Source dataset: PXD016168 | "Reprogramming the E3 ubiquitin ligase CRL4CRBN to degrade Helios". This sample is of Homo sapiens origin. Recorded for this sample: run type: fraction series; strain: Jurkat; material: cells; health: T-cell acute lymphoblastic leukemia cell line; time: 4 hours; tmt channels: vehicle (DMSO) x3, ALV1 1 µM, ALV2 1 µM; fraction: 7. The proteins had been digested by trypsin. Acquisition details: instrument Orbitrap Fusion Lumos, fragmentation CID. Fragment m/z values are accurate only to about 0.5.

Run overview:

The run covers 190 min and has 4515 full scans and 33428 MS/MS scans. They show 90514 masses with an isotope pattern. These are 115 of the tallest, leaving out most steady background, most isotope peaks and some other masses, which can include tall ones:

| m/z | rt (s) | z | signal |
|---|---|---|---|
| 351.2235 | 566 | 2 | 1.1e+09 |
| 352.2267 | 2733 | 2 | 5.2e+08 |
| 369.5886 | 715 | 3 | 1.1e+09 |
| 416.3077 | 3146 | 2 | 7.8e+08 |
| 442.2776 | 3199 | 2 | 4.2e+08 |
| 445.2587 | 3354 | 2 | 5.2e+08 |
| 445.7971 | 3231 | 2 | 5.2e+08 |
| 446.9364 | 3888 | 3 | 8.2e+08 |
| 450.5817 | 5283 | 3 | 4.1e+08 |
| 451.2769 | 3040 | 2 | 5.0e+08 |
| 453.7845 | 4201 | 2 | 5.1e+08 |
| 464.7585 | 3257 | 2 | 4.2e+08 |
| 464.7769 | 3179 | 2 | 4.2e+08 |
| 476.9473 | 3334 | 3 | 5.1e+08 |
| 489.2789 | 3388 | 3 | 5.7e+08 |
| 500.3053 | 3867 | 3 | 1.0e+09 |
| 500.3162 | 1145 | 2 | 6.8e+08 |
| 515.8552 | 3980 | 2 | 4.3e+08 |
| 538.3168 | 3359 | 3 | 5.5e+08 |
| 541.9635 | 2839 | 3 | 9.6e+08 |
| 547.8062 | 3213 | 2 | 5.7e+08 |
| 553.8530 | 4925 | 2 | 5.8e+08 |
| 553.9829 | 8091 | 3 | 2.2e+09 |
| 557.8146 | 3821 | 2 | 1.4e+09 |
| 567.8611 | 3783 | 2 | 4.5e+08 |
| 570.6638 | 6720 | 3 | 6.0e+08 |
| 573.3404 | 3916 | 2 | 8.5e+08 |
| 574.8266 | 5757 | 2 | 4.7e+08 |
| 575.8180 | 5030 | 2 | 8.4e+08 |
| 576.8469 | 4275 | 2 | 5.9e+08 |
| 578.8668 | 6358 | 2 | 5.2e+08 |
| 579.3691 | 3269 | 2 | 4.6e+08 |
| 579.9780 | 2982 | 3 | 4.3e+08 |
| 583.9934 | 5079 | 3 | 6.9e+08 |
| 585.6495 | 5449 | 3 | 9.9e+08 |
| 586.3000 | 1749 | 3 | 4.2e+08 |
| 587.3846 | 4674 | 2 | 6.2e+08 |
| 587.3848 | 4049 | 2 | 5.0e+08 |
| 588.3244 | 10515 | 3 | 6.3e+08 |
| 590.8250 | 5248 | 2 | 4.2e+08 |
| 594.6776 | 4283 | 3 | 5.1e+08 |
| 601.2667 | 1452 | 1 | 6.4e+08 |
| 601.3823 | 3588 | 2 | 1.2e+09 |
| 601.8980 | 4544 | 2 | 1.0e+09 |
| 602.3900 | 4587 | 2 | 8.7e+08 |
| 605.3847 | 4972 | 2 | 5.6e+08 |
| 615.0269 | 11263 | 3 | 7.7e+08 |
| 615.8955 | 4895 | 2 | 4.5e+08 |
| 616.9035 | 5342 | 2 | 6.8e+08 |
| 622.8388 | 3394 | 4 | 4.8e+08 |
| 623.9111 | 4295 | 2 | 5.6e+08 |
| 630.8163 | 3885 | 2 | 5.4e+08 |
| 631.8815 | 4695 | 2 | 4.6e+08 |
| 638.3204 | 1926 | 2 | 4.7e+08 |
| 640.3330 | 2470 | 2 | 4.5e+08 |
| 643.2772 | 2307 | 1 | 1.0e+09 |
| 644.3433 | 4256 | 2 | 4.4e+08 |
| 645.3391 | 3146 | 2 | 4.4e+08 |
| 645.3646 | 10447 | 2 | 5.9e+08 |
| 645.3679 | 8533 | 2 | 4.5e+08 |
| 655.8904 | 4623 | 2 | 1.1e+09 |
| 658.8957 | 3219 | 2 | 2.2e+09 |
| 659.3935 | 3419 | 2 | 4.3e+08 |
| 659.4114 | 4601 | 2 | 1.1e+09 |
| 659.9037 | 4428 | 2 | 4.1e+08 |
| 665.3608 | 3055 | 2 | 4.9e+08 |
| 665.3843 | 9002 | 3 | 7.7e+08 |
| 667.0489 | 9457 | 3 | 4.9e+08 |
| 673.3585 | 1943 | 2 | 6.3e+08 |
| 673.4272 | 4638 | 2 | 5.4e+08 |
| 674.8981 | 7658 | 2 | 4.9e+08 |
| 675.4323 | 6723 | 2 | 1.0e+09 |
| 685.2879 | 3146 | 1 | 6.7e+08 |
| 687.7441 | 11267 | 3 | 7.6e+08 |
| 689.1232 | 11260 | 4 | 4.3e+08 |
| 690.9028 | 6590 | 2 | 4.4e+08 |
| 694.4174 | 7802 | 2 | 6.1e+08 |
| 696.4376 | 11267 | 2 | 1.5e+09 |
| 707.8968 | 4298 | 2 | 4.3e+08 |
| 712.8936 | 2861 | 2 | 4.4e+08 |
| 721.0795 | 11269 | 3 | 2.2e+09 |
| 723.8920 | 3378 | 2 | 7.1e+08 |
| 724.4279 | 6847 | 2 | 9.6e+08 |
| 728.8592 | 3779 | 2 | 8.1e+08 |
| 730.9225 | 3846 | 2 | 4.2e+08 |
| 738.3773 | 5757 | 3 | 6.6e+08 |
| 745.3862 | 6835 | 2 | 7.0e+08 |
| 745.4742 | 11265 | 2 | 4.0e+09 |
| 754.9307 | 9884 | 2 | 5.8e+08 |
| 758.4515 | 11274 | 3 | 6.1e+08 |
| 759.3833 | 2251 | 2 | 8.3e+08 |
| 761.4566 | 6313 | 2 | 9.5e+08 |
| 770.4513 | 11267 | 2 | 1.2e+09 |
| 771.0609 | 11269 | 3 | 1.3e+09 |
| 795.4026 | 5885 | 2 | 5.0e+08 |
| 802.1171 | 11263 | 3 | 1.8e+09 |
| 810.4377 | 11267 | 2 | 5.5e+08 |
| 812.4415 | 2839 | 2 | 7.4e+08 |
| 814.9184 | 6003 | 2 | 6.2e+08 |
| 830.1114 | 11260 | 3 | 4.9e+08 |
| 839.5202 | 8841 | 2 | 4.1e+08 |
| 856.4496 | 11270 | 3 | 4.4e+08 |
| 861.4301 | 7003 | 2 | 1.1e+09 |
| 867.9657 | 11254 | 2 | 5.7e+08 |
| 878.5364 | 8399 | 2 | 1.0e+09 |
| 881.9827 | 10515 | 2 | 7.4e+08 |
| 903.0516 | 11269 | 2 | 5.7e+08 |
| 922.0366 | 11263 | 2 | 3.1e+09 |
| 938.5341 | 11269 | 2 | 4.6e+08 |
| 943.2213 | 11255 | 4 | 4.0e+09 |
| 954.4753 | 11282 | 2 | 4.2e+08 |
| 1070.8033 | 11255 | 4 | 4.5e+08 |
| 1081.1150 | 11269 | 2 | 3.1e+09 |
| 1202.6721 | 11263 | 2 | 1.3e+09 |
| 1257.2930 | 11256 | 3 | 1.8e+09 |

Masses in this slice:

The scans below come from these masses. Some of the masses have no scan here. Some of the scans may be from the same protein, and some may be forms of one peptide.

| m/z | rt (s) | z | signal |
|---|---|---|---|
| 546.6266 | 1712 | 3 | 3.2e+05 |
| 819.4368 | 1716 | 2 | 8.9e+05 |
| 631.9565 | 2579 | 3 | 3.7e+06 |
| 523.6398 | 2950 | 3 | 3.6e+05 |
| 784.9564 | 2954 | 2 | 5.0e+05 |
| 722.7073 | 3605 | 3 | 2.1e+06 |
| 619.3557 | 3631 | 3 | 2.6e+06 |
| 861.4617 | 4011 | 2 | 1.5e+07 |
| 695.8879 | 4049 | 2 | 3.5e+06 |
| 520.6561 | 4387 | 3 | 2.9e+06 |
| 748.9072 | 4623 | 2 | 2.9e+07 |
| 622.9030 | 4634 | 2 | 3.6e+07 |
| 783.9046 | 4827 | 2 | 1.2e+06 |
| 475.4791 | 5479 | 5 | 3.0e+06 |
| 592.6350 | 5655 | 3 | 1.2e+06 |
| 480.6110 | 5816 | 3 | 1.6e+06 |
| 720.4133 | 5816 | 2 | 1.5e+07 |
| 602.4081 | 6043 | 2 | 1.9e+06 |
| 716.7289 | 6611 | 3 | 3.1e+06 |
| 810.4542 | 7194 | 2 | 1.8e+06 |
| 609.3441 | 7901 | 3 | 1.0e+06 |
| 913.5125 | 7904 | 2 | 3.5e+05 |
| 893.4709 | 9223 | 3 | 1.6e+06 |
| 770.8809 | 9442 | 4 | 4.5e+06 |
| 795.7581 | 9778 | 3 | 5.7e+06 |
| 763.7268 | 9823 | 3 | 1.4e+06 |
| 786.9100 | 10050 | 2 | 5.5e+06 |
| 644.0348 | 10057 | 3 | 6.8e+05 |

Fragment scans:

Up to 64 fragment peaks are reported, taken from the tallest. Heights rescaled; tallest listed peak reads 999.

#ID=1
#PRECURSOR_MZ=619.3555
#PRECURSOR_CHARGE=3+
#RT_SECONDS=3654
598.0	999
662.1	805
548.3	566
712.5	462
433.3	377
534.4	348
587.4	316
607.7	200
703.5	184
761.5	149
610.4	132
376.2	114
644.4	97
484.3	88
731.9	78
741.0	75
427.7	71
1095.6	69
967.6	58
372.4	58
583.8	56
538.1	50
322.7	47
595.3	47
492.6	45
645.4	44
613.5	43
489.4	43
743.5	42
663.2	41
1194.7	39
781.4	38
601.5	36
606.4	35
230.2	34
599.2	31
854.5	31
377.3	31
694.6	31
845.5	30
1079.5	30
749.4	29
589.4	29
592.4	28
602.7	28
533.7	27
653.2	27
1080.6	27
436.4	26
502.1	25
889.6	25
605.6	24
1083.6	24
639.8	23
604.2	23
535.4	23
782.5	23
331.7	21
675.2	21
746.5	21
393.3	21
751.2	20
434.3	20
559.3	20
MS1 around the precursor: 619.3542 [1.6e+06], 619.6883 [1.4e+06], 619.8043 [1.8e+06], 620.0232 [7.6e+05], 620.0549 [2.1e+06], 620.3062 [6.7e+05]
Putative peptide: [TMT6plex]-VHGAMELQVQTGK[TMT6plex] (confidence 0.99)
From: V-type immunoglobulin domain-containing suppressor of T-cell activation (VSIR, Q9H7M9)
Marked peaks: y1 = 376.2, y1+i = 377.3, y2 = 433.3, y2+i = 434.3, b7^2 = 484.3, y3 = 534.4, y3+i = 535.4, b8^2 = 548.3, b9^2 = 598.0, y4-H2O = 644.4, b10^2 = 662.1, b11-H2O^2 = 703.5, b11^2 = 712.5, b12^2 = 741.0, y5-H2O = 743.5, y5 = 761.5, b6 = 854.5, y6 = 889.6, b7 = 967.6, b8 = 1095.6, b9 = 1194.7

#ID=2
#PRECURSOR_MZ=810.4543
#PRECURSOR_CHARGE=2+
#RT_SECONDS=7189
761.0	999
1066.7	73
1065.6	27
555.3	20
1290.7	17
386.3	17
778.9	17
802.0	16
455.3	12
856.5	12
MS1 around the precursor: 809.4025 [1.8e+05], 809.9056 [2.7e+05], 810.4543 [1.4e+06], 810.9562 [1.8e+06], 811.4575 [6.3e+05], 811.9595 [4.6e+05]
Putative peptide: no reliable match

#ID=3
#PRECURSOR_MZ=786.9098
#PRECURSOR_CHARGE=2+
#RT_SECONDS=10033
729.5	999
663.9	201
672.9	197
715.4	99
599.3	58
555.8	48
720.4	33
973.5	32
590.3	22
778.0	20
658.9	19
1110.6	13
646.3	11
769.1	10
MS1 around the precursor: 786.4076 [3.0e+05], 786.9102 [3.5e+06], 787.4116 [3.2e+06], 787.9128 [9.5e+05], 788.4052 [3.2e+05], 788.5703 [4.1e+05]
Putative peptide: [TMT6plex]-EGDDLTLHSFLP (confidence 0.99)
From: P-selectin glycoprotein ligand 1 (SELPLG, Q14242)
Marked peaks: b8^2 = 555.8, b9-H2O^2 = 590.3, b4 = 646.3, b10-H2O^2 = 663.9, b10^2 = 672.9, b11-H2O^2 = 720.4, b11^2 = 729.5, precursor-H2O^2 = 778.0, b7 = 973.5, b8 = 1110.6

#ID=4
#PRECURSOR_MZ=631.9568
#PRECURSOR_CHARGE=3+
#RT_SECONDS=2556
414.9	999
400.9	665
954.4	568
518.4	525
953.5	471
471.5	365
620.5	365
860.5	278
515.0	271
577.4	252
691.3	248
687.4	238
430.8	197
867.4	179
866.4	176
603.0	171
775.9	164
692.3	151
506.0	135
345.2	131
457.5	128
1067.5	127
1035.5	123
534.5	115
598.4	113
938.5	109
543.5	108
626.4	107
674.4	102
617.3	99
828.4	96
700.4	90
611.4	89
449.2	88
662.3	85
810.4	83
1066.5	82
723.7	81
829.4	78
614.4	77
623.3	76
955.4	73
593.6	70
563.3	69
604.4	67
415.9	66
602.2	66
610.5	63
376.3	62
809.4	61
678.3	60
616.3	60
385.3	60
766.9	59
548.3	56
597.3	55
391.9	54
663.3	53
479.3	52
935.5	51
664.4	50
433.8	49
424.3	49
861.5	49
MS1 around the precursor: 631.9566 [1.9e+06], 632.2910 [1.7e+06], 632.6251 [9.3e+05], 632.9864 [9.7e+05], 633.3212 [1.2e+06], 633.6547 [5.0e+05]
Putative peptide: [TMT6plex]-N[Deamidated]AC[Carbamidomethyl]DHLSGFNVC[Carbamidomethyl]NR (confidence 0.98)
From: Splicing factor 3B subunit 6 (SF3B6, Q9Y3B4)
Marked peaks: b1 = 345.2, b5^2 = 414.9, y7^2 = 433.8, y3 = 449.2, b6^2 = 471.5, b7^2 = 515.0, b8^2 = 543.5, b9^2 = 617.3, precursor-H2O^3 = 626.4, y5 = 662.3, b4 = 691.3, b11^2 = 723.7, y6 = 809.4, b5-H2O = 810.4, b5 = 828.4, b13^2 = 860.5, y7 = 866.4, y8-H2O = 935.5, y8 = 953.5, y9 = 1066.5, b8-H2O = 1067.5

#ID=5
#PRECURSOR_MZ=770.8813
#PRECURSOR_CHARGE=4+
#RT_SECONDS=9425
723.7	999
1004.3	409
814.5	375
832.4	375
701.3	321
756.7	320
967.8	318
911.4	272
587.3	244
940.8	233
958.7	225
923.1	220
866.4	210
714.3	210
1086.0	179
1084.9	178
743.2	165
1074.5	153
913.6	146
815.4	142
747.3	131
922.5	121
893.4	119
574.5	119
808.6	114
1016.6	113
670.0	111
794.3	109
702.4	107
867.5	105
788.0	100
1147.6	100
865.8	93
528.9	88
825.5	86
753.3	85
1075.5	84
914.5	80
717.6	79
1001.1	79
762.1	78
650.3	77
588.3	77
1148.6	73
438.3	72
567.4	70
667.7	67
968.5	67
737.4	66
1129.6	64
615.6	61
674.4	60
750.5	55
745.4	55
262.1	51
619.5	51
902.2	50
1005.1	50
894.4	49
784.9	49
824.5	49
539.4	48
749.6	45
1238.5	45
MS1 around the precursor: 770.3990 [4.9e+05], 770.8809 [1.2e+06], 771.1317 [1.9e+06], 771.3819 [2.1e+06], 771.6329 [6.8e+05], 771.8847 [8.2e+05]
Putative peptide: [TMT6plex]-FDSASSSYYLDMHSLPHVINPVESR (confidence 0.99)
From: GPI-anchor transamidase component PIGS (PIGS, Q96S52)
Marked peaks: y2 = 262.1, y10^2 = 574.5, y5 = 587.3, y5+i = 588.3, b4 = 650.3, y17^3 = 670.0, y12^2 = 674.4, y6 = 701.3, y6+i = 702.4, b17^3 = 723.7, b5 = 737.4, y13^2 = 743.2, y19^3 = 753.3, b18^3 = 756.7, b19^3 = 794.3, y14^2 = 808.6, y7 = 814.5, y7+i = 815.4, b6 = 824.5, b20^3 = 832.4, y15^2 = 866.4, b7-H2O = 893.4, b7-H2O+i = 894.4, b7 or b14^2 = 911.4, y8 = 913.6, y8+i = 914.5, y16^2 = 922.5, b23^3 = 940.8, b15-H2O^2 = 958.7, b15^2 = 967.8, y17^2 = 1004.3, b8 = 1074.5, b8+i = 1075.5, b17^2 = 1084.9, y18^2 = 1086.0, y10 = 1147.6, y10+i = 1148.6

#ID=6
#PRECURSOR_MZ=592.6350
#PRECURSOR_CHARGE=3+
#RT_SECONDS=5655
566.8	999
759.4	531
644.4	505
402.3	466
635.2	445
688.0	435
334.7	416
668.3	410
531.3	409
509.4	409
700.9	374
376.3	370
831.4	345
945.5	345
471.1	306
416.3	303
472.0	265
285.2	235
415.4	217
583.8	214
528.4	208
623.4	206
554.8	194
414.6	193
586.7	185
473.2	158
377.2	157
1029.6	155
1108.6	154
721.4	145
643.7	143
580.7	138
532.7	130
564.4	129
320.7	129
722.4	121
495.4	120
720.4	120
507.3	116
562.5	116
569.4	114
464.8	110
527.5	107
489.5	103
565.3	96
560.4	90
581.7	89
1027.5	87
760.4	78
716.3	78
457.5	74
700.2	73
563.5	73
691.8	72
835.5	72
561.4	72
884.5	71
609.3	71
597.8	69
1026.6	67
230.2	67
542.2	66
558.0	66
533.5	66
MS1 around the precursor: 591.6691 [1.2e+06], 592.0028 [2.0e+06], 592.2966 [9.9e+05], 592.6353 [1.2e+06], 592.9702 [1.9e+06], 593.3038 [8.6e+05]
Putative peptide: [TMT6plex]-SHDVYWDIEGAVR (confidence 0.99)
From: GPI-anchor transamidase component PIGS (PIGS, Q96S52)
Marked peaks: b3^2 = 285.2, b4^2 = 334.7, y4 = 402.3, b5^2 = 416.3, b6^2 = 509.4, y5 = 531.3, y9^2 = 554.8, b7-H2O^2 = 558.0, b7^2 = 566.8, b3 = 569.4, precursor-H2O^3 = 586.7, b8^2 = 623.4, y6 = 644.4, b4 = 668.3, b9^2 = 688.0, b10^2 = 716.3, y12-H2O^2 = 721.4, y7 = 759.4, y7+i = 760.4, b5 = 831.4, y8 = 945.5, y9 = 1108.6

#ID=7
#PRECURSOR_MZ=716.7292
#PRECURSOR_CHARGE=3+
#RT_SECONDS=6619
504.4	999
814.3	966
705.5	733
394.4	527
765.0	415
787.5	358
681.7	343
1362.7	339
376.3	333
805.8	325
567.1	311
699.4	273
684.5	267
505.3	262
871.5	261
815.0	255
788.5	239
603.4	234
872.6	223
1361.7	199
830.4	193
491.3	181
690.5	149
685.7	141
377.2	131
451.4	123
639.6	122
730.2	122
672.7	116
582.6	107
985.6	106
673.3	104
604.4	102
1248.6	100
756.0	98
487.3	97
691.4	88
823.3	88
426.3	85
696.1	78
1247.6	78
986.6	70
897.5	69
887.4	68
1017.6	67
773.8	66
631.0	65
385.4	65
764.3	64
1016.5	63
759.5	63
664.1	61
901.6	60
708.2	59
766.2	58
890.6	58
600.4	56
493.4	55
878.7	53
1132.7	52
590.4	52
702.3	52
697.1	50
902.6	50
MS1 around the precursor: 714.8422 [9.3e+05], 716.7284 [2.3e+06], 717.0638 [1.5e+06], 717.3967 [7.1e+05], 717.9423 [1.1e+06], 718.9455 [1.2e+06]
Putative peptide: [TMT6plex]-PVSSTGINFDNPSVQK[TMT6plex] (confidence 0.99)
From: Nuclear receptor coactivator 5 (NCOA5, Q9HCD5)
Marked peaks: y1 = 376.3, y5^2 = 394.4, b2 = 426.3, y6^2 = 451.4, y2-NH3 = 487.3, b8^2 = 493.4, y2 = 504.4, y2+i = 505.3, b9^2 = 567.1, y8^2 = 582.6, b4 = 600.4, y3 = 603.4, y3+i = 604.4, y9^2 = 639.6, b11^2 = 681.7, y4 = 690.5, y4+i = 691.4, y10^2 = 696.1, b12^2 = 730.2, y5 = 787.5, b14^2 = 823.3, b7 = 871.5, y6 = 901.6, b8 = 985.6, b8+i = 986.6, y7 = 1016.5, b9 = 1132.7, b10 = 1247.6, b11 = 1361.7

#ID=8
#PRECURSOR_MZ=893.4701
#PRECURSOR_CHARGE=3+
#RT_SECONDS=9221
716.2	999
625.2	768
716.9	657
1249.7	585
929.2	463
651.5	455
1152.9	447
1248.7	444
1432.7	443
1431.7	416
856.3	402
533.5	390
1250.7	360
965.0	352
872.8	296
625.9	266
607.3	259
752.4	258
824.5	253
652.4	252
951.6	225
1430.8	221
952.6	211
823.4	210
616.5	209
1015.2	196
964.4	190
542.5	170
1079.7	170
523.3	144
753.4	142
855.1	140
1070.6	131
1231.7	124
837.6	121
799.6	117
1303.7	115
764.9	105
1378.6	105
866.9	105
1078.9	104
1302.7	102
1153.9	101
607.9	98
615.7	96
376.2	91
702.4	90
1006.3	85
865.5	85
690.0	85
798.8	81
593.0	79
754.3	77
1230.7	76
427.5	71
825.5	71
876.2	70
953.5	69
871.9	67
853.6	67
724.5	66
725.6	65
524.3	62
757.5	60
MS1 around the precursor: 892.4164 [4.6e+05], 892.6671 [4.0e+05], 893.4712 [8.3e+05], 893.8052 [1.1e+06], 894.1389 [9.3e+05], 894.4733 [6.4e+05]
Putative peptide: [TMT6plex]-MHILEETFAEPSLQATQM[Oxidation]K[TMT6plex] (confidence 0.99)
From: Myocardin-related transcription factor B (MRTFB, Q9ULH7)
Marked peaks: y1 = 376.2, b5^2 = 427.5, y2 = 523.3, y2+i = 524.3, b7^2 = 542.5, y9^2 = 625.2, b9^2 = 651.5, b10^2 = 716.2, b4 = 724.5, y4 = 752.4, y4+i = 753.4, y12^2 or b12-H2O^2 = 798.8, y5 = 823.4, b5 = 853.6, y6 = 951.6, b17^2 = 1078.9, b8 = 1230.7, y9-NH3 = 1231.7, y9 = 1248.7, b10 = 1430.8

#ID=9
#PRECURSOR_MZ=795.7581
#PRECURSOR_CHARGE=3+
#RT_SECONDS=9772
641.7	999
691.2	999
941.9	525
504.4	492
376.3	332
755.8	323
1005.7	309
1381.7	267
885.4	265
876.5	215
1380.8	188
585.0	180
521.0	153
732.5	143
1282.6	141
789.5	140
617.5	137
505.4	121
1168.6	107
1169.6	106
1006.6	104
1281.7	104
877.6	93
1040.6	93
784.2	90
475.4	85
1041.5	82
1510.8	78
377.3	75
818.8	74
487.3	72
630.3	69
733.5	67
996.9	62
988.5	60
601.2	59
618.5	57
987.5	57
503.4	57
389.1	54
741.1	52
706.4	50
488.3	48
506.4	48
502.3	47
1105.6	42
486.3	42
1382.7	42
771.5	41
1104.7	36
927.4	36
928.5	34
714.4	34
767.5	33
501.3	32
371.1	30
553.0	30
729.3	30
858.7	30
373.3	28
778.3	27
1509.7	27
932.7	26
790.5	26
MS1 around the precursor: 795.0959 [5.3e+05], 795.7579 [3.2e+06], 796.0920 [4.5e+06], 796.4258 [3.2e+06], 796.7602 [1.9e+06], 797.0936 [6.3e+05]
Putative peptide: [TMT6plex]-IYTC[Carbamidomethyl]C[Carbamidomethyl]IQLVESGDLQK[TMT6plex] (confidence 0.99)
From: Fanconi anemia group I protein (FANCI, Q9NVI1)
Marked peaks: y1 = 376.3, y1+i = 377.3, y2-H2O = 486.3, y2-NH3 = 487.3, y7^2 = 503.4, y2 = 504.4, y2+i = 505.4, b6^2 = 521.0, y8^2 = 553.0, b7^2 = 585.0, y3 = 617.5, y3+i = 618.5, b8^2 = 641.7, b9^2 = 691.2, y4-H2O = 714.4, y4 = 732.5, y4+i = 733.5, b10^2 = 755.8, b4 = 767.5, y5-H2O = 771.5, y5 = 789.5, y5+i = 790.5, y6 = 876.5, y6+i = 877.6, b13^2 = 885.4, b5 = 927.4, b14^2 = 941.9, y7-H2O = 987.5, y7-NH3 = 988.5, b15^2 or y7 = 1005.7, b6 = 1040.6, y8 = 1104.7, b7 = 1168.6, b8 = 1281.7, b9 = 1380.8, b10 = 1509.7

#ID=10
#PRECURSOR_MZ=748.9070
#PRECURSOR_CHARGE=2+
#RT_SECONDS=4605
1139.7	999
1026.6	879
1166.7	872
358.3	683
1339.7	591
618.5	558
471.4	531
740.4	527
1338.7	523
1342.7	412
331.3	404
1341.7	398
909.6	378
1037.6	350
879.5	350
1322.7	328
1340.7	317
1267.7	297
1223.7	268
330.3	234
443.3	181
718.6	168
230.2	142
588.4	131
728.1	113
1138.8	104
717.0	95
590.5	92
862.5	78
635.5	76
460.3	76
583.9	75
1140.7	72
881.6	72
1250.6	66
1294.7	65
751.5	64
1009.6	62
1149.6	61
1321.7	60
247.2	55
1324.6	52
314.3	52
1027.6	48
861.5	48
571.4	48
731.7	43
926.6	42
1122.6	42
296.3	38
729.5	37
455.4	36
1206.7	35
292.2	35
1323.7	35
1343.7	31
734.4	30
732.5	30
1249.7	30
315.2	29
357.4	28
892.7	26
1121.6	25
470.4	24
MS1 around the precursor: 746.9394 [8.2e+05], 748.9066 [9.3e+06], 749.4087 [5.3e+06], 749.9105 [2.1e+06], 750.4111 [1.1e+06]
Putative peptide: [TMT6plex]-QLFQYQEGVR (confidence 0.99)
From: Pre-mRNA cleavage complex 2 protein Pcf11 (PCF11, O94913)
Marked peaks: y3-NH3 = 314.3, a1 = 330.3, y3 = 331.3, b1 = 358.3, y4-NH3 or a2 = 443.3, y4 = 460.3, b2 = 471.4, y5-NH3 = 571.4, y5 = 588.4, a3 = 590.5, b3 = 618.5, a4 = 718.6, b4-NH3 = 729.5, y6-NH3 = 734.4, precursor-H2O^2 = 740.4, y6 = 751.5, y7-H2O = 861.5, y7-NH3 = 862.5, y7 = 879.5, a5 = 881.6, b5-NH3 = 892.7, b5 = 909.6, y8 = 1026.6, y8+i = 1027.6, b6 = 1037.6, y9-H2O = 1121.6, y9-NH3 = 1122.6, y9 = 1139.7, y9+i = 1140.7, b7-NH3 = 1149.6, b7 = 1166.7, b8-NH3 = 1206.7, b8 = 1223.7, b9 = 1322.7, b9+i = 1323.7

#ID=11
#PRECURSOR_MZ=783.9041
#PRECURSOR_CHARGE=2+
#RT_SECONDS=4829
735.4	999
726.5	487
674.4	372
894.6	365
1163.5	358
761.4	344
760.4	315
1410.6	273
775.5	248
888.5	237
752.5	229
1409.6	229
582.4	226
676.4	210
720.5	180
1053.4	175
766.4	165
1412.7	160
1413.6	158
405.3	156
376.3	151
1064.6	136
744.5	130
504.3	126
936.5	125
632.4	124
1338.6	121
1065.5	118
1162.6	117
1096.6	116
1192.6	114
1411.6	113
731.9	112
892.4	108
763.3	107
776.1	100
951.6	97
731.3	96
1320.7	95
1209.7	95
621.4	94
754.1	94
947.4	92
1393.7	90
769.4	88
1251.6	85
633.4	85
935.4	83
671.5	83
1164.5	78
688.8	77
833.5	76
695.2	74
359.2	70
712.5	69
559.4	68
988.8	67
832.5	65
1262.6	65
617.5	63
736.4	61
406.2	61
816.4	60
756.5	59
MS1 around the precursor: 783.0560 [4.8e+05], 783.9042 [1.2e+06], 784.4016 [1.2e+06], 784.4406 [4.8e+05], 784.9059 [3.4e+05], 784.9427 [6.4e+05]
Putative peptide: [TMT6plex]-SSVESLSQDVMR (confidence 0.90)
From: Vacuolar protein sorting-associated protein 52 homolog (VPS52, Q8N1B4)
Marked peaks: y6-H2O^2 = 359.2, a2 = 376.3, y3 = 405.3, y3+i = 406.2, y10^2 = 582.4, b4 = 632.4, y6 = 735.4, y6+i = 736.4, b6 = 832.5, y8 = 935.4, y9 = 1064.6, b9 = 1162.6, y10 = 1163.5, y10+i = 1164.5

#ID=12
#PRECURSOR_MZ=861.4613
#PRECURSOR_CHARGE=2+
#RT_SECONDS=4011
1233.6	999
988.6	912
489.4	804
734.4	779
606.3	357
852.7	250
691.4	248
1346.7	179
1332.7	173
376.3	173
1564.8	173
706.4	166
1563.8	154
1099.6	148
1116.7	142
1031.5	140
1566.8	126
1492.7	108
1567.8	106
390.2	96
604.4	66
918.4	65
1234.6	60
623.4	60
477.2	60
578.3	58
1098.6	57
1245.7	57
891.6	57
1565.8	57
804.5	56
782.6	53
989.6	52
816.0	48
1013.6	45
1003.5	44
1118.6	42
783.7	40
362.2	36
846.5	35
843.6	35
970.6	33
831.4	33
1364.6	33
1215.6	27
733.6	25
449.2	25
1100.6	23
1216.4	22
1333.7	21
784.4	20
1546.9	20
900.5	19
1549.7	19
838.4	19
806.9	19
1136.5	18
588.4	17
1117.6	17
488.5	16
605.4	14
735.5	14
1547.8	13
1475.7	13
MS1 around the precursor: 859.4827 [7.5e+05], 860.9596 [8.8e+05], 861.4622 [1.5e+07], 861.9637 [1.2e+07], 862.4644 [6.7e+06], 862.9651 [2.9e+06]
Putative peptide: [TMT6plex]-C[Carbamidomethyl]SEQPSISDIK[TMT6plex] (confidence 0.99)
From: Helicase-like transcription factor (HLTF, Q14527)
Marked peaks: a1 = 362.2, y1 = 376.3, b1 = 390.2, a2 = 449.2, b2 = 477.2, y2 = 489.4, a3 = 578.3, b3-H2O = 588.4, y3 = 604.4, y3+i = 605.4, b3 = 606.3, y9^2 = 623.4, y4 = 691.4, a4 = 706.4, b4 = 734.4, b4+i = 735.5, y5 = 804.5, b5 = 831.4, precursor-H2O^2 = 852.7, y6 = 891.6, b6-H2O = 900.5, b6 = 918.4, y7-H2O = 970.6, y7 = 988.6, y7+i = 989.6, a7 = 1003.5, b7-H2O = 1013.6, b7 = 1031.5, y8-H2O = 1098.6, y8-NH3 = 1099.6, y8 = 1116.7, y8+i = 1117.6, b8 = 1118.6, b9-H2O = 1215.6, b9-H2O+i = 1216.4, b9 = 1233.6, b9+i = 1234.6, y9 = 1245.7, y10 = 1332.7, y10+i = 1333.7, b10 = 1346.7

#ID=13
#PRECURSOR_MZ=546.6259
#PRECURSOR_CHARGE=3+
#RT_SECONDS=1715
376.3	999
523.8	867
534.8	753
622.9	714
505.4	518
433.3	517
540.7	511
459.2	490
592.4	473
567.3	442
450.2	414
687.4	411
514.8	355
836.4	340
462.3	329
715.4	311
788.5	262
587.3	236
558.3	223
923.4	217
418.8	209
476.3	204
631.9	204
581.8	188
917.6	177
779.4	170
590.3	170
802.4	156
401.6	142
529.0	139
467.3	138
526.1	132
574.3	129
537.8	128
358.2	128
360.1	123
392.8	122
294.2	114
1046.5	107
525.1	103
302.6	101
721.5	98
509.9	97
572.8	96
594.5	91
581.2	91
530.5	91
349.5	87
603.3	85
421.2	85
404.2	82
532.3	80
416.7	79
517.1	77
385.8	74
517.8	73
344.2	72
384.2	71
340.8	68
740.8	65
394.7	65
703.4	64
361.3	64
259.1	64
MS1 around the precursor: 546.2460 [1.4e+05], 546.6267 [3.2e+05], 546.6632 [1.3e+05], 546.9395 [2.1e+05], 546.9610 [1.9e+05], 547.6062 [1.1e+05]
Putative peptide: [TMT6plex]-QDTITEESEK[TMT6plex] (confidence 0.99)
From: Pre-mRNA cleavage complex 2 protein Pcf11 (PCF11, O94913)
Marked peaks: b4^2 = 344.2, b1 = 358.2, y1 = 376.3, b5-H2O^2 = 385.8, b5^2 = 394.7, y5-H2O^2 = 416.7, b6-H2O^2 = 450.2, b6^2 = 459.2, y6-H2O^2 = 467.3, y6^2 = 476.3, y2 = 505.4, b7-H2O^2 = 514.8, b7^2 = 523.8, precursor-H2O^3 = 540.7, b8-H2O^2 = 558.3, b8^2 = 567.3, b3 or y3-H2O = 574.3, y3 = 592.4, b9-H2O^2 = 622.9, b9^2 or y9-H2O^2 = 631.9, b4 = 687.4, y4-H2O = 703.4, y4 = 721.5, b5 = 788.5, b6 = 917.6, b7 = 1046.5

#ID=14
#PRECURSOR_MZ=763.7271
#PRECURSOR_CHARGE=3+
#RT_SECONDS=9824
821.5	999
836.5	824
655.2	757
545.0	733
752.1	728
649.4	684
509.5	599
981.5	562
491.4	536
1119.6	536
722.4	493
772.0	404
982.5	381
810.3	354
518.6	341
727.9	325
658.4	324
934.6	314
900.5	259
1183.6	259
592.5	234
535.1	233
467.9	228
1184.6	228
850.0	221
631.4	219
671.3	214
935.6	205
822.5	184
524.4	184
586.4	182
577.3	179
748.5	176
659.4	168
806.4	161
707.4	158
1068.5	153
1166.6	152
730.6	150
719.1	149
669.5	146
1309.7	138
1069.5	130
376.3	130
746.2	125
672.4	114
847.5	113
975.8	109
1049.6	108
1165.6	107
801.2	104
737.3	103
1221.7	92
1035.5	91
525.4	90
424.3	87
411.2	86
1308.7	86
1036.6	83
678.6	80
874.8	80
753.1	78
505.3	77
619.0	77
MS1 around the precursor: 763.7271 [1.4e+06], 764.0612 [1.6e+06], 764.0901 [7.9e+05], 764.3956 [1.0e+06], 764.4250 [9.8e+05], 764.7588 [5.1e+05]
Putative peptide: [TMT6plex]-DSIIYLTADSPNVM[Oxidation]TTFR (confidence 0.99)
From: tRNA methyltransferase 10 homolog C (TRMT10C, Q7L0Y3)
Marked peaks: y8^2 = 491.4, y4 = 524.4, y10^2 = 592.5, y11-H2O^2 = 619.0, b10^2 = 655.2, b4 = 658.4, b4+i = 659.4, y5 = 671.3, y5+i = 672.4, y12^2 = 678.6, b13-H2O^2 = 801.2, b13^2 = 810.3, b5 = 821.5, b5+i = 822.5, b6 = 934.6, b6+i = 935.6, y8 = 981.5, y8+i = 982.5, b7 = 1035.5, y9 = 1068.5, y9+i = 1069.5, y10-H2O = 1165.6, y10-NH3 = 1166.6, y10 = 1183.6, y10+i = 1184.6, b9 = 1221.7, b10 = 1308.7

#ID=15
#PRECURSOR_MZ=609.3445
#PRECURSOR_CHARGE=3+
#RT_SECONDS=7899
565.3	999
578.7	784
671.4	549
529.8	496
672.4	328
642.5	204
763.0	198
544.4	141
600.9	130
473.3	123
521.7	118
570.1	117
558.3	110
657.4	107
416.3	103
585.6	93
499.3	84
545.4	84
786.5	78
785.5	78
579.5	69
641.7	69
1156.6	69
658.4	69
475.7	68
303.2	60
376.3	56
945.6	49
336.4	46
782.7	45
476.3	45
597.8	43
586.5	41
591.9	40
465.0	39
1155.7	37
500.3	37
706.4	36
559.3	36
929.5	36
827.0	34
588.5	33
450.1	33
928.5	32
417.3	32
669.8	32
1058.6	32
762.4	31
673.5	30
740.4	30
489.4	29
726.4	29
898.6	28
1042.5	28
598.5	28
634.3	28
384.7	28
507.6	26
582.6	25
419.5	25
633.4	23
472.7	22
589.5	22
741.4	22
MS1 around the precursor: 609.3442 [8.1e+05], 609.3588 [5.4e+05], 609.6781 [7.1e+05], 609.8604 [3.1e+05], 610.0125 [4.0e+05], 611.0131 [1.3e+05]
Putative peptide: [TMT6plex]-EQALPC[Carbamidomethyl]IQIQLQR (confidence 0.99)
From: Granule associated Rac and RHOG effector protein 1 (GARRE1, O15063)
Marked peaks: y2 = 303.2, y3 = 416.3, y3+i = 417.3, y8^2 = 529.8, y4 = 544.4, b3 = 558.3, b3+i = 559.3, y9-NH3^2 = 570.1, y9^2 = 578.7, b8^2 = 585.6, y5 = 657.4, b4 = 671.4, y6 = 785.5, y7 = 898.6, b6 = 928.5, y8 = 1058.6, y9 = 1155.7

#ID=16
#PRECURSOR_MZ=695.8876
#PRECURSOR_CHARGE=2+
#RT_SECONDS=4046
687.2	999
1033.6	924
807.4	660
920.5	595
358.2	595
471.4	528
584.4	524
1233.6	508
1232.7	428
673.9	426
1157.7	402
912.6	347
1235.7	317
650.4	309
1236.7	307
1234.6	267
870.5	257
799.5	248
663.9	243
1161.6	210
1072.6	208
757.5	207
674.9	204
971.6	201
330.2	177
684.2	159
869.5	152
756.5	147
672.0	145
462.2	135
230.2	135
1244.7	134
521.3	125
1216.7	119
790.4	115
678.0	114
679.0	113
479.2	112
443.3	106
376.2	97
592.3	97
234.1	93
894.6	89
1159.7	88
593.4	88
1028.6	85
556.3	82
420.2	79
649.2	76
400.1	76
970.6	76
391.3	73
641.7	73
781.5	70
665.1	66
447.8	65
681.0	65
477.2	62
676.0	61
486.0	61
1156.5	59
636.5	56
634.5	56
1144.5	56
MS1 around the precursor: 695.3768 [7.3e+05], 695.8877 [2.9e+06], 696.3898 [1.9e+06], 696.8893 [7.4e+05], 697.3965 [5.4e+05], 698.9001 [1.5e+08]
Putative peptide: [TMT6plex]-QLINTLC[Carbamidomethyl]SGR (confidence 0.99)
From: Fanconi anemia group I protein (FANCI, Q9NVI1)
Marked peaks: a1 = 330.2, b1 = 358.2, a2 = 443.3, y4-NH3 = 462.2, b2 = 471.4, y4 = 479.2, a3 = 556.3, b3 = 584.4, y5 = 592.3, precursor-H2O^2 = 687.2, b5-H2O = 781.5, y7-NH3 = 790.4, b5 = 799.5, y7 = 807.4, b6-H2O = 894.6, b6 = 912.6, y8 = 920.5, y9 = 1033.6, b7 = 1072.6, b8 = 1159.7, b9 = 1216.7

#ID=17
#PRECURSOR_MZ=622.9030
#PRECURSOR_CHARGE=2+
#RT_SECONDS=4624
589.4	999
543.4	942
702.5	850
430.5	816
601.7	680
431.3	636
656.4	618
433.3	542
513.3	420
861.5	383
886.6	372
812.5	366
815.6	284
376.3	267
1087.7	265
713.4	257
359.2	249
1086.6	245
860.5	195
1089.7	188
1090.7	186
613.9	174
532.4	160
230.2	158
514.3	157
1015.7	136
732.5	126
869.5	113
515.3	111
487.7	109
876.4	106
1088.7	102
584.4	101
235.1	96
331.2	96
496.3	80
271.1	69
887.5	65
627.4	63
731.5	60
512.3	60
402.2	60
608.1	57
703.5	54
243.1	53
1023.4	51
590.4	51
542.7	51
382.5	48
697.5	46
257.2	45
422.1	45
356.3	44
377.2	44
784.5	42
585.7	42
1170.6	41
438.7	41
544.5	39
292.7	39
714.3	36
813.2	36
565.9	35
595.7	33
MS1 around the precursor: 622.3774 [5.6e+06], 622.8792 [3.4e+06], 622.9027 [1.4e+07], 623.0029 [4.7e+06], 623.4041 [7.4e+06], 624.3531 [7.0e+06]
Putative peptide: [TMT6plex]-EAIIGVGK[TMT6plex] (confidence 0.99)
From: Myocardin-related transcription factor B (MRTFB, Q9ULH7)
Marked peaks: a1 = 331.2, b1 = 359.2, y1 = 376.3, y1+i = 377.2, a2 = 402.2, y2 = 433.3, y3 = 532.4, b3 = 543.4, b3+i = 544.5, y4 = 589.4, y4+i = 590.4, precursor-H2O^2 = 613.9, b4 = 656.4, y5 = 702.5, y5+i = 703.5, b5 = 713.4, b5+i = 714.3, a6 = 784.5, b6 = 812.5, y6 = 815.6, b7 = 869.5, y7 = 886.6, y7+i = 887.5

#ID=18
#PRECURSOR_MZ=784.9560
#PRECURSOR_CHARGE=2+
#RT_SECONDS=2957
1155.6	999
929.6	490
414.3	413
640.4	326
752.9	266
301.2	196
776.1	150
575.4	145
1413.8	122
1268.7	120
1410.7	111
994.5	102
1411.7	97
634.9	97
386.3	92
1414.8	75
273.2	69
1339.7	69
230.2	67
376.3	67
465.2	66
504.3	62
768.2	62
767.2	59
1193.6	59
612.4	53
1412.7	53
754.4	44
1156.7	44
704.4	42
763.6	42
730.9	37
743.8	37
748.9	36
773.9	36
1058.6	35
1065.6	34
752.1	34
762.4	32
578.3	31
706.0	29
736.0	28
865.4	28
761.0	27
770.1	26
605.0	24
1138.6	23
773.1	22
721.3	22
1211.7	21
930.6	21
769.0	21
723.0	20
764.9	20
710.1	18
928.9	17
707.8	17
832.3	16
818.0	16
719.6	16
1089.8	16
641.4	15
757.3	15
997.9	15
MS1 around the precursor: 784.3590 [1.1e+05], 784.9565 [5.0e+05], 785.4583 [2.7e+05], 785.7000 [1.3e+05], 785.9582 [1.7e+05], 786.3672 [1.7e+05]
Putative peptide: [TMT6plex]-ALPEPQEAQK[TMT6plex] (confidence 0.99)
From: UV-stimulated scaffold protein A (UVSSA, Q2YD98)
Marked peaks: a1 = 273.2, b1 = 301.2, y1 = 376.3, a2 = 386.3, b2 = 414.3, y6^2 = 465.2, y2 = 504.3, y3 = 575.4, y8^2 = 578.3, a4 = 612.4, y9^2 = 634.9, b4 = 640.4, b4+i = 641.4, y4 = 704.4, precursor-H2O^2 = 776.1, b6 = 865.4, y6 = 929.6, y6+i = 930.6, b7 = 994.5, y7 = 1058.6, b8 = 1065.6, y8-NH3 = 1138.6, y8 = 1155.6, y8+i = 1156.7, b9 = 1193.6, y9 = 1268.7

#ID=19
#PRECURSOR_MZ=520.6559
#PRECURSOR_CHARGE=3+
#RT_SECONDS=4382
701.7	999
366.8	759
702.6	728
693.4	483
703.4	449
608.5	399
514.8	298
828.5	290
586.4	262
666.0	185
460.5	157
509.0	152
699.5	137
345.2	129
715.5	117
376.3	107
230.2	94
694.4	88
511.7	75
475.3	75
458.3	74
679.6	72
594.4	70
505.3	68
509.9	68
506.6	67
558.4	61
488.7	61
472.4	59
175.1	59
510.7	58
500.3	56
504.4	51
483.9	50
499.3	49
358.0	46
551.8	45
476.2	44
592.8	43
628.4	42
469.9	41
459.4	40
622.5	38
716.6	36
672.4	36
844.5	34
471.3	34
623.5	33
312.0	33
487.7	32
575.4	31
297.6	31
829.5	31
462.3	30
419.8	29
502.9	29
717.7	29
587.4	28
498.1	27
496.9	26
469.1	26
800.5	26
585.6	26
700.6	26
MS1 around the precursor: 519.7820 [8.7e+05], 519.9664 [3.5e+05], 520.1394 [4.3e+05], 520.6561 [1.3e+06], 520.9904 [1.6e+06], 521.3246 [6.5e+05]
Putative peptide: [TMT6plex]-DLQIESLK[TMT6plex]R (confidence 0.99)
From: Huntingtin-interacting protein 1-related protein (HIP1R, O75146)
Marked peaks: y1 = 175.1, b1 = 345.2, y4^2 = 366.8, y7^2 = 551.8, a3 = 558.4, b3 = 586.4, b3+i = 587.4, y8^2 = 608.5, y3-NH3 = 628.4, b8^2 = 693.4, b4 = 699.5, b4+i = 700.6, y4-NH3 = 715.5, y4-NH3+i = 716.6, b5 = 828.5, b5+i = 829.5

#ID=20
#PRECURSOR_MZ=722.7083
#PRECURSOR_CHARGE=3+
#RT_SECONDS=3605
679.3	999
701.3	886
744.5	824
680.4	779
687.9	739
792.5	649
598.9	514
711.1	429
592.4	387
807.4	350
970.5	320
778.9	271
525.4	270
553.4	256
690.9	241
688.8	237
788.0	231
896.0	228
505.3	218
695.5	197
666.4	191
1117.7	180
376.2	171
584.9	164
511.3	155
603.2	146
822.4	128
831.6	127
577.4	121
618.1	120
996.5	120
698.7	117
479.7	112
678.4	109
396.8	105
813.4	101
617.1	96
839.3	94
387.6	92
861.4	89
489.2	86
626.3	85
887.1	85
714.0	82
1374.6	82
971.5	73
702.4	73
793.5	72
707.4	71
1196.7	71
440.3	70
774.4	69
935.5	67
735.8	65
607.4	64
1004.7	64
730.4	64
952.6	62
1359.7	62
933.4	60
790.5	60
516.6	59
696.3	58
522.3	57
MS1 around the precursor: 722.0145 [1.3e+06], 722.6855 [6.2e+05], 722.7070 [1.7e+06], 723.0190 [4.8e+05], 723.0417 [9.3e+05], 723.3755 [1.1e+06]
Putative peptide: [TMT6plex]-PIHTNPC[Carbamidomethyl]FYQSSEK[TMT6plex] (confidence 0.99)
From: Aprataxin and PNK-like factor (APLF, Q8IW19)
Marked peaks: y1 = 376.2, b5^2 = 396.8, b2 = 440.3, y2 = 505.3, b7^2 = 525.4, b3 = 577.4, y3 = 592.4, b8^2 = 598.9, b4 = 678.4, y4 = 679.3, y9^2 = 687.9, b10^2 = 744.5, b5-H2O = 774.4, b11-H2O^2 = 778.9, b11^2 = 788.0, y5-NH3 = 790.5, b5 = 792.5, b5+i = 793.5, y5 = 807.4, b12-H2O^2 = 822.4, b12^2 = 831.6, b13-H2O^2 = 887.1, b13^2 = 896.0, y6-H2O = 952.6, y6 = 970.5, y6+i = 971.5, y7 = 1117.7, b8 = 1196.7, b9 = 1359.7, y9 = 1374.6

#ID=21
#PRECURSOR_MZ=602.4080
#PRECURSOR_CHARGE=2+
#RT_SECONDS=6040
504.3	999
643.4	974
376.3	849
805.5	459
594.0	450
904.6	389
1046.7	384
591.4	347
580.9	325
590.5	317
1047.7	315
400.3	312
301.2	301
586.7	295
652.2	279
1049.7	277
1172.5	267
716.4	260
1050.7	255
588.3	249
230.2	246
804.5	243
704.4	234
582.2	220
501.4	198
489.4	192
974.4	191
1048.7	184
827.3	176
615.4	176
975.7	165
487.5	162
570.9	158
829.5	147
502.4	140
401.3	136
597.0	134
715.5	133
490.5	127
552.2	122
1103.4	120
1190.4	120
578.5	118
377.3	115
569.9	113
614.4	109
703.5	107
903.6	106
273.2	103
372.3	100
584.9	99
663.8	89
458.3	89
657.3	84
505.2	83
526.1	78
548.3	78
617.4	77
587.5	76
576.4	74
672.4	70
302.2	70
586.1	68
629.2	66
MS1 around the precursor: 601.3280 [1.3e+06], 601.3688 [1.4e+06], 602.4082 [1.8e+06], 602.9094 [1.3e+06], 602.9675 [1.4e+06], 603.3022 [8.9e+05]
Putative peptide: [TMT6plex]-AVTITLK[TMT6plex] (confidence 0.99)
From: UV excision repair protein RAD23 homolog A (RAD23A, P54725)
Marked peaks: a1 = 273.2, b1 = 301.2, a2 = 372.3, y1 = 376.3, y1+i = 377.3, b2 = 400.3, y2 = 489.4, b3 = 501.4, y3 = 590.5, b4 = 614.4, y4 = 703.5, b5 = 715.5, y5 = 804.5, y6 = 903.6

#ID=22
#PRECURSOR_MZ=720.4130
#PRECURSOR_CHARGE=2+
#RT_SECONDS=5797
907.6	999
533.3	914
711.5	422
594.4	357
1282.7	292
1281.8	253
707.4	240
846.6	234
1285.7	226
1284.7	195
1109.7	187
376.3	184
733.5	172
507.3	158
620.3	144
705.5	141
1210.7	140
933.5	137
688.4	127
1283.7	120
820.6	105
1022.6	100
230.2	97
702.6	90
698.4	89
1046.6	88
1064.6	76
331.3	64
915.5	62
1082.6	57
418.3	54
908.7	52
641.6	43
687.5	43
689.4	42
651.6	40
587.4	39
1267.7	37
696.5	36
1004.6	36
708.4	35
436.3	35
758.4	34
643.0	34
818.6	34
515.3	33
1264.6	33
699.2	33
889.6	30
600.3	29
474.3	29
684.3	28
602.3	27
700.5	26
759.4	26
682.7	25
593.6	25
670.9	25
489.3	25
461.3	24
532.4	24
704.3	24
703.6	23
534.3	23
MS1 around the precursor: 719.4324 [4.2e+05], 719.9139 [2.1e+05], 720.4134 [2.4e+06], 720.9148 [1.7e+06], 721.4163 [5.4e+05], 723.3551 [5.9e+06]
Putative peptide: [TMT6plex]-TSDSLLSMK[TMT6plex] (confidence 0.99)
From: Fanconi anemia group I protein (FANCI, Q9NVI1)
Marked peaks: b1 = 331.3, y1 = 376.3, b2 = 418.3, y2-H2O = 489.3, y2 = 507.3, b3-H2O = 515.3, b3 = 533.3, b3+i = 534.3, y3 = 594.4, b4-H2O = 602.3, b4 = 620.3, a5 = 705.5, y4 = 707.4, y4+i = 708.4, precursor-H2O^2 = 711.5, b5 = 733.5, a6 = 818.6, y5 = 820.6, b6 = 846.6, y6-H2O = 889.6, y6 = 907.6, y6+i = 908.7, b7-H2O = 915.5, b7 = 933.5, y7-H2O = 1004.6, y7 = 1022.6, b8-H2O = 1046.6, b8 = 1064.6, y8 = 1109.7

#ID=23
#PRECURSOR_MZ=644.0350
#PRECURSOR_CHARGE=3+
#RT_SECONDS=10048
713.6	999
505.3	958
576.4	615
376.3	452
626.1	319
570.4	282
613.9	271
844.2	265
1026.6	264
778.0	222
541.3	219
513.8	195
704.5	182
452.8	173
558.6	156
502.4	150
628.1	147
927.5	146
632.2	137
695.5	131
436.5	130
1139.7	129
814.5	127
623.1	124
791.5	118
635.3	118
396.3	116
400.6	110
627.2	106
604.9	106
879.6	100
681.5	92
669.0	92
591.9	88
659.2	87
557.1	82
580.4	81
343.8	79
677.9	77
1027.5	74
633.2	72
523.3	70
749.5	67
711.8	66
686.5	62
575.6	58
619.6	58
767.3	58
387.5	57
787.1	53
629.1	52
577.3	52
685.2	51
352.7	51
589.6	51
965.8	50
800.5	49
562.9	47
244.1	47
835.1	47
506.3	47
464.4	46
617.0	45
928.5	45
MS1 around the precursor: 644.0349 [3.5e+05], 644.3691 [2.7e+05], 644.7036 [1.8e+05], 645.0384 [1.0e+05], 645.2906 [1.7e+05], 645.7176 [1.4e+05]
Putative peptide: TAAPTVC[Carbamidomethyl]LLVLSQAEK[TMT6plex] (confidence 0.99)
From: Fanconi anemia group I protein (FANCI, Q9NVI1)
Marked peaks: b3 = 244.1, y4^2 = 352.7, y1 = 376.3, y5^2 = 396.3, y6^2 = 452.8, b9^2 = 464.4, y7^2 = 502.4, y2 = 505.3, y2+i = 506.3, b10^2 = 513.8, b6-H2O = 523.3, b6 = 541.3, b11^2 = 570.4, y3 = 576.4, y3+i = 577.3, b12-H2O^2 = 604.9, b12^2 = 613.9, b13-H2O^2 = 669.0, b13^2 = 677.9, y10^2 = 695.5, y4 = 704.5, b14^2 = 713.6, b15^2 = 778.0, y5 = 791.5, b8 = 814.5, y13-H2O^2 = 835.1, y13^2 = 844.2, y14^2 = 879.6, b9 = 927.5, b9+i = 928.5, b10 = 1026.6, b10+i = 1027.5, b11 = 1139.7

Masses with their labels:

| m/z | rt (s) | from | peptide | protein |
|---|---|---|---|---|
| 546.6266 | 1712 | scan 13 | [TMT6plex]-QDTITEESEK[TMT6plex] | PCF11 |
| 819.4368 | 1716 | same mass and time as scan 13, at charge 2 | [TMT6plex]-QDTITEESEK[TMT6plex] | PCF11 |
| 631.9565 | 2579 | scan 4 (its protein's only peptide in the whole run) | [TMT6plex]-N[Deamidated]AC[Carbamidomethyl]DHLSGFNVC[Carbamidomethyl]NR | SF3B6 (rests on one peptide) |
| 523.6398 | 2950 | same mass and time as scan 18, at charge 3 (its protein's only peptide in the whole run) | [TMT6plex]-ALPEPQEAQK[TMT6plex] | UVSSA (rests on one peptide) |
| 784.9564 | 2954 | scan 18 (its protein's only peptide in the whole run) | [TMT6plex]-ALPEPQEAQK[TMT6plex] | UVSSA (rests on one peptide) |
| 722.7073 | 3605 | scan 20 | [TMT6plex]-PIHTNPC[Carbamidomethyl]FYQSSEK[TMT6plex] | APLF |
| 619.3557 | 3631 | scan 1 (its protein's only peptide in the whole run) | [TMT6plex]-VHGAMELQVQTGK[TMT6plex] | VSIR (rests on one peptide) |
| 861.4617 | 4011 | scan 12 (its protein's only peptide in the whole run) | [TMT6plex]-C[Carbamidomethyl]SEQPSISDIK[TMT6plex] | HLTF (rests on one peptide) |
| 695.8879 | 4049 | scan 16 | [TMT6plex]-QLINTLC[Carbamidomethyl]SGR | FANCI |
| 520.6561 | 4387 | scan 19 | [TMT6plex]-DLQIESLK[TMT6plex]R | HIP1R |
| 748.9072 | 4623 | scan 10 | [TMT6plex]-QLFQYQEGVR | PCF11 |
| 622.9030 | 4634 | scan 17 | [TMT6plex]-EAIIGVGK[TMT6plex] | MRTFB |
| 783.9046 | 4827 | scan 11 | [TMT6plex]-SSVESLSQDVMR | VPS52 |
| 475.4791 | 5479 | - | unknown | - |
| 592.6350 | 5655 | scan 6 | [TMT6plex]-SHDVYWDIEGAVR | PIGS |
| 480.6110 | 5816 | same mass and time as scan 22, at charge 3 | [TMT6plex]-TSDSLLSMK[TMT6plex] | FANCI |
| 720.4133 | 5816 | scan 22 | [TMT6plex]-TSDSLLSMK[TMT6plex] | FANCI |
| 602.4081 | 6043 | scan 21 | [TMT6plex]-AVTITLK[TMT6plex] | RAD23A |
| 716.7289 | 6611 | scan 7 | [TMT6plex]-PVSSTGINFDNPSVQK[TMT6plex] | NCOA5 |
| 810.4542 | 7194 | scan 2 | unknown | - |
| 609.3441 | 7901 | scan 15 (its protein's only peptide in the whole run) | [TMT6plex]-EQALPC[Carbamidomethyl]IQIQLQR | GARRE1 (rests on one peptide) |
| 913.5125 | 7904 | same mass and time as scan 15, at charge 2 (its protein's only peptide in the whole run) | [TMT6plex]-EQALPC[Carbamidomethyl]IQIQLQR | GARRE1 (rests on one peptide) |
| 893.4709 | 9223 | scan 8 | [TMT6plex]-MHILEETFAEPSLQATQM[Oxidation]K[TMT6plex] | MRTFB |
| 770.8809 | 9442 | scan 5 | [TMT6plex]-FDSASSSYYLDMHSLPHVINPVESR | PIGS |
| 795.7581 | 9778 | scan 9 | [TMT6plex]-IYTC[Carbamidomethyl]C[Carbamidomethyl]IQLVESGDLQK[TMT6plex] | FANCI |
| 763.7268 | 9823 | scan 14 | [TMT6plex]-DSIIYLTADSPNVM[Oxidation]TTFR | TRMT10C |
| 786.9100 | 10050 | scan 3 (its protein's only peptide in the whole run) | [TMT6plex]-EGDDLTLHSFLP | SELPLG (rests on one peptide) |
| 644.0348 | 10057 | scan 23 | TAAPTVC[Carbamidomethyl]LLVLSQAEK[TMT6plex] | FANCI |

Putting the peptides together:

- Scans 5 and 6: 2 peptides of GPI-anchor transamidase component PIGS (PIGS, Q96S52). These scans cover residues 240-252 and 286-310 of its 555 residues.
- Scans 8 and 17: 2 peptides of Myocardin-related transcription factor B (MRTFB, Q9ULH7). These scans cover residues 102-120 and 157-164 of its 1088 residues.
- Scans 9, 16, 22 and 23: 4 peptides of Fanconi anemia group I protein (FANCI, Q9NVI1). These scans cover residues 68-83, 159-168, 800-808 and 1079-1094 of its 1328 residues.
- Scans 10 and 13: 2 peptides of Pre-mRNA cleavage complex 2 protein Pcf11 (PCF11, O94913). These scans cover residues 457-466 and 691-700 of its 1555 residues.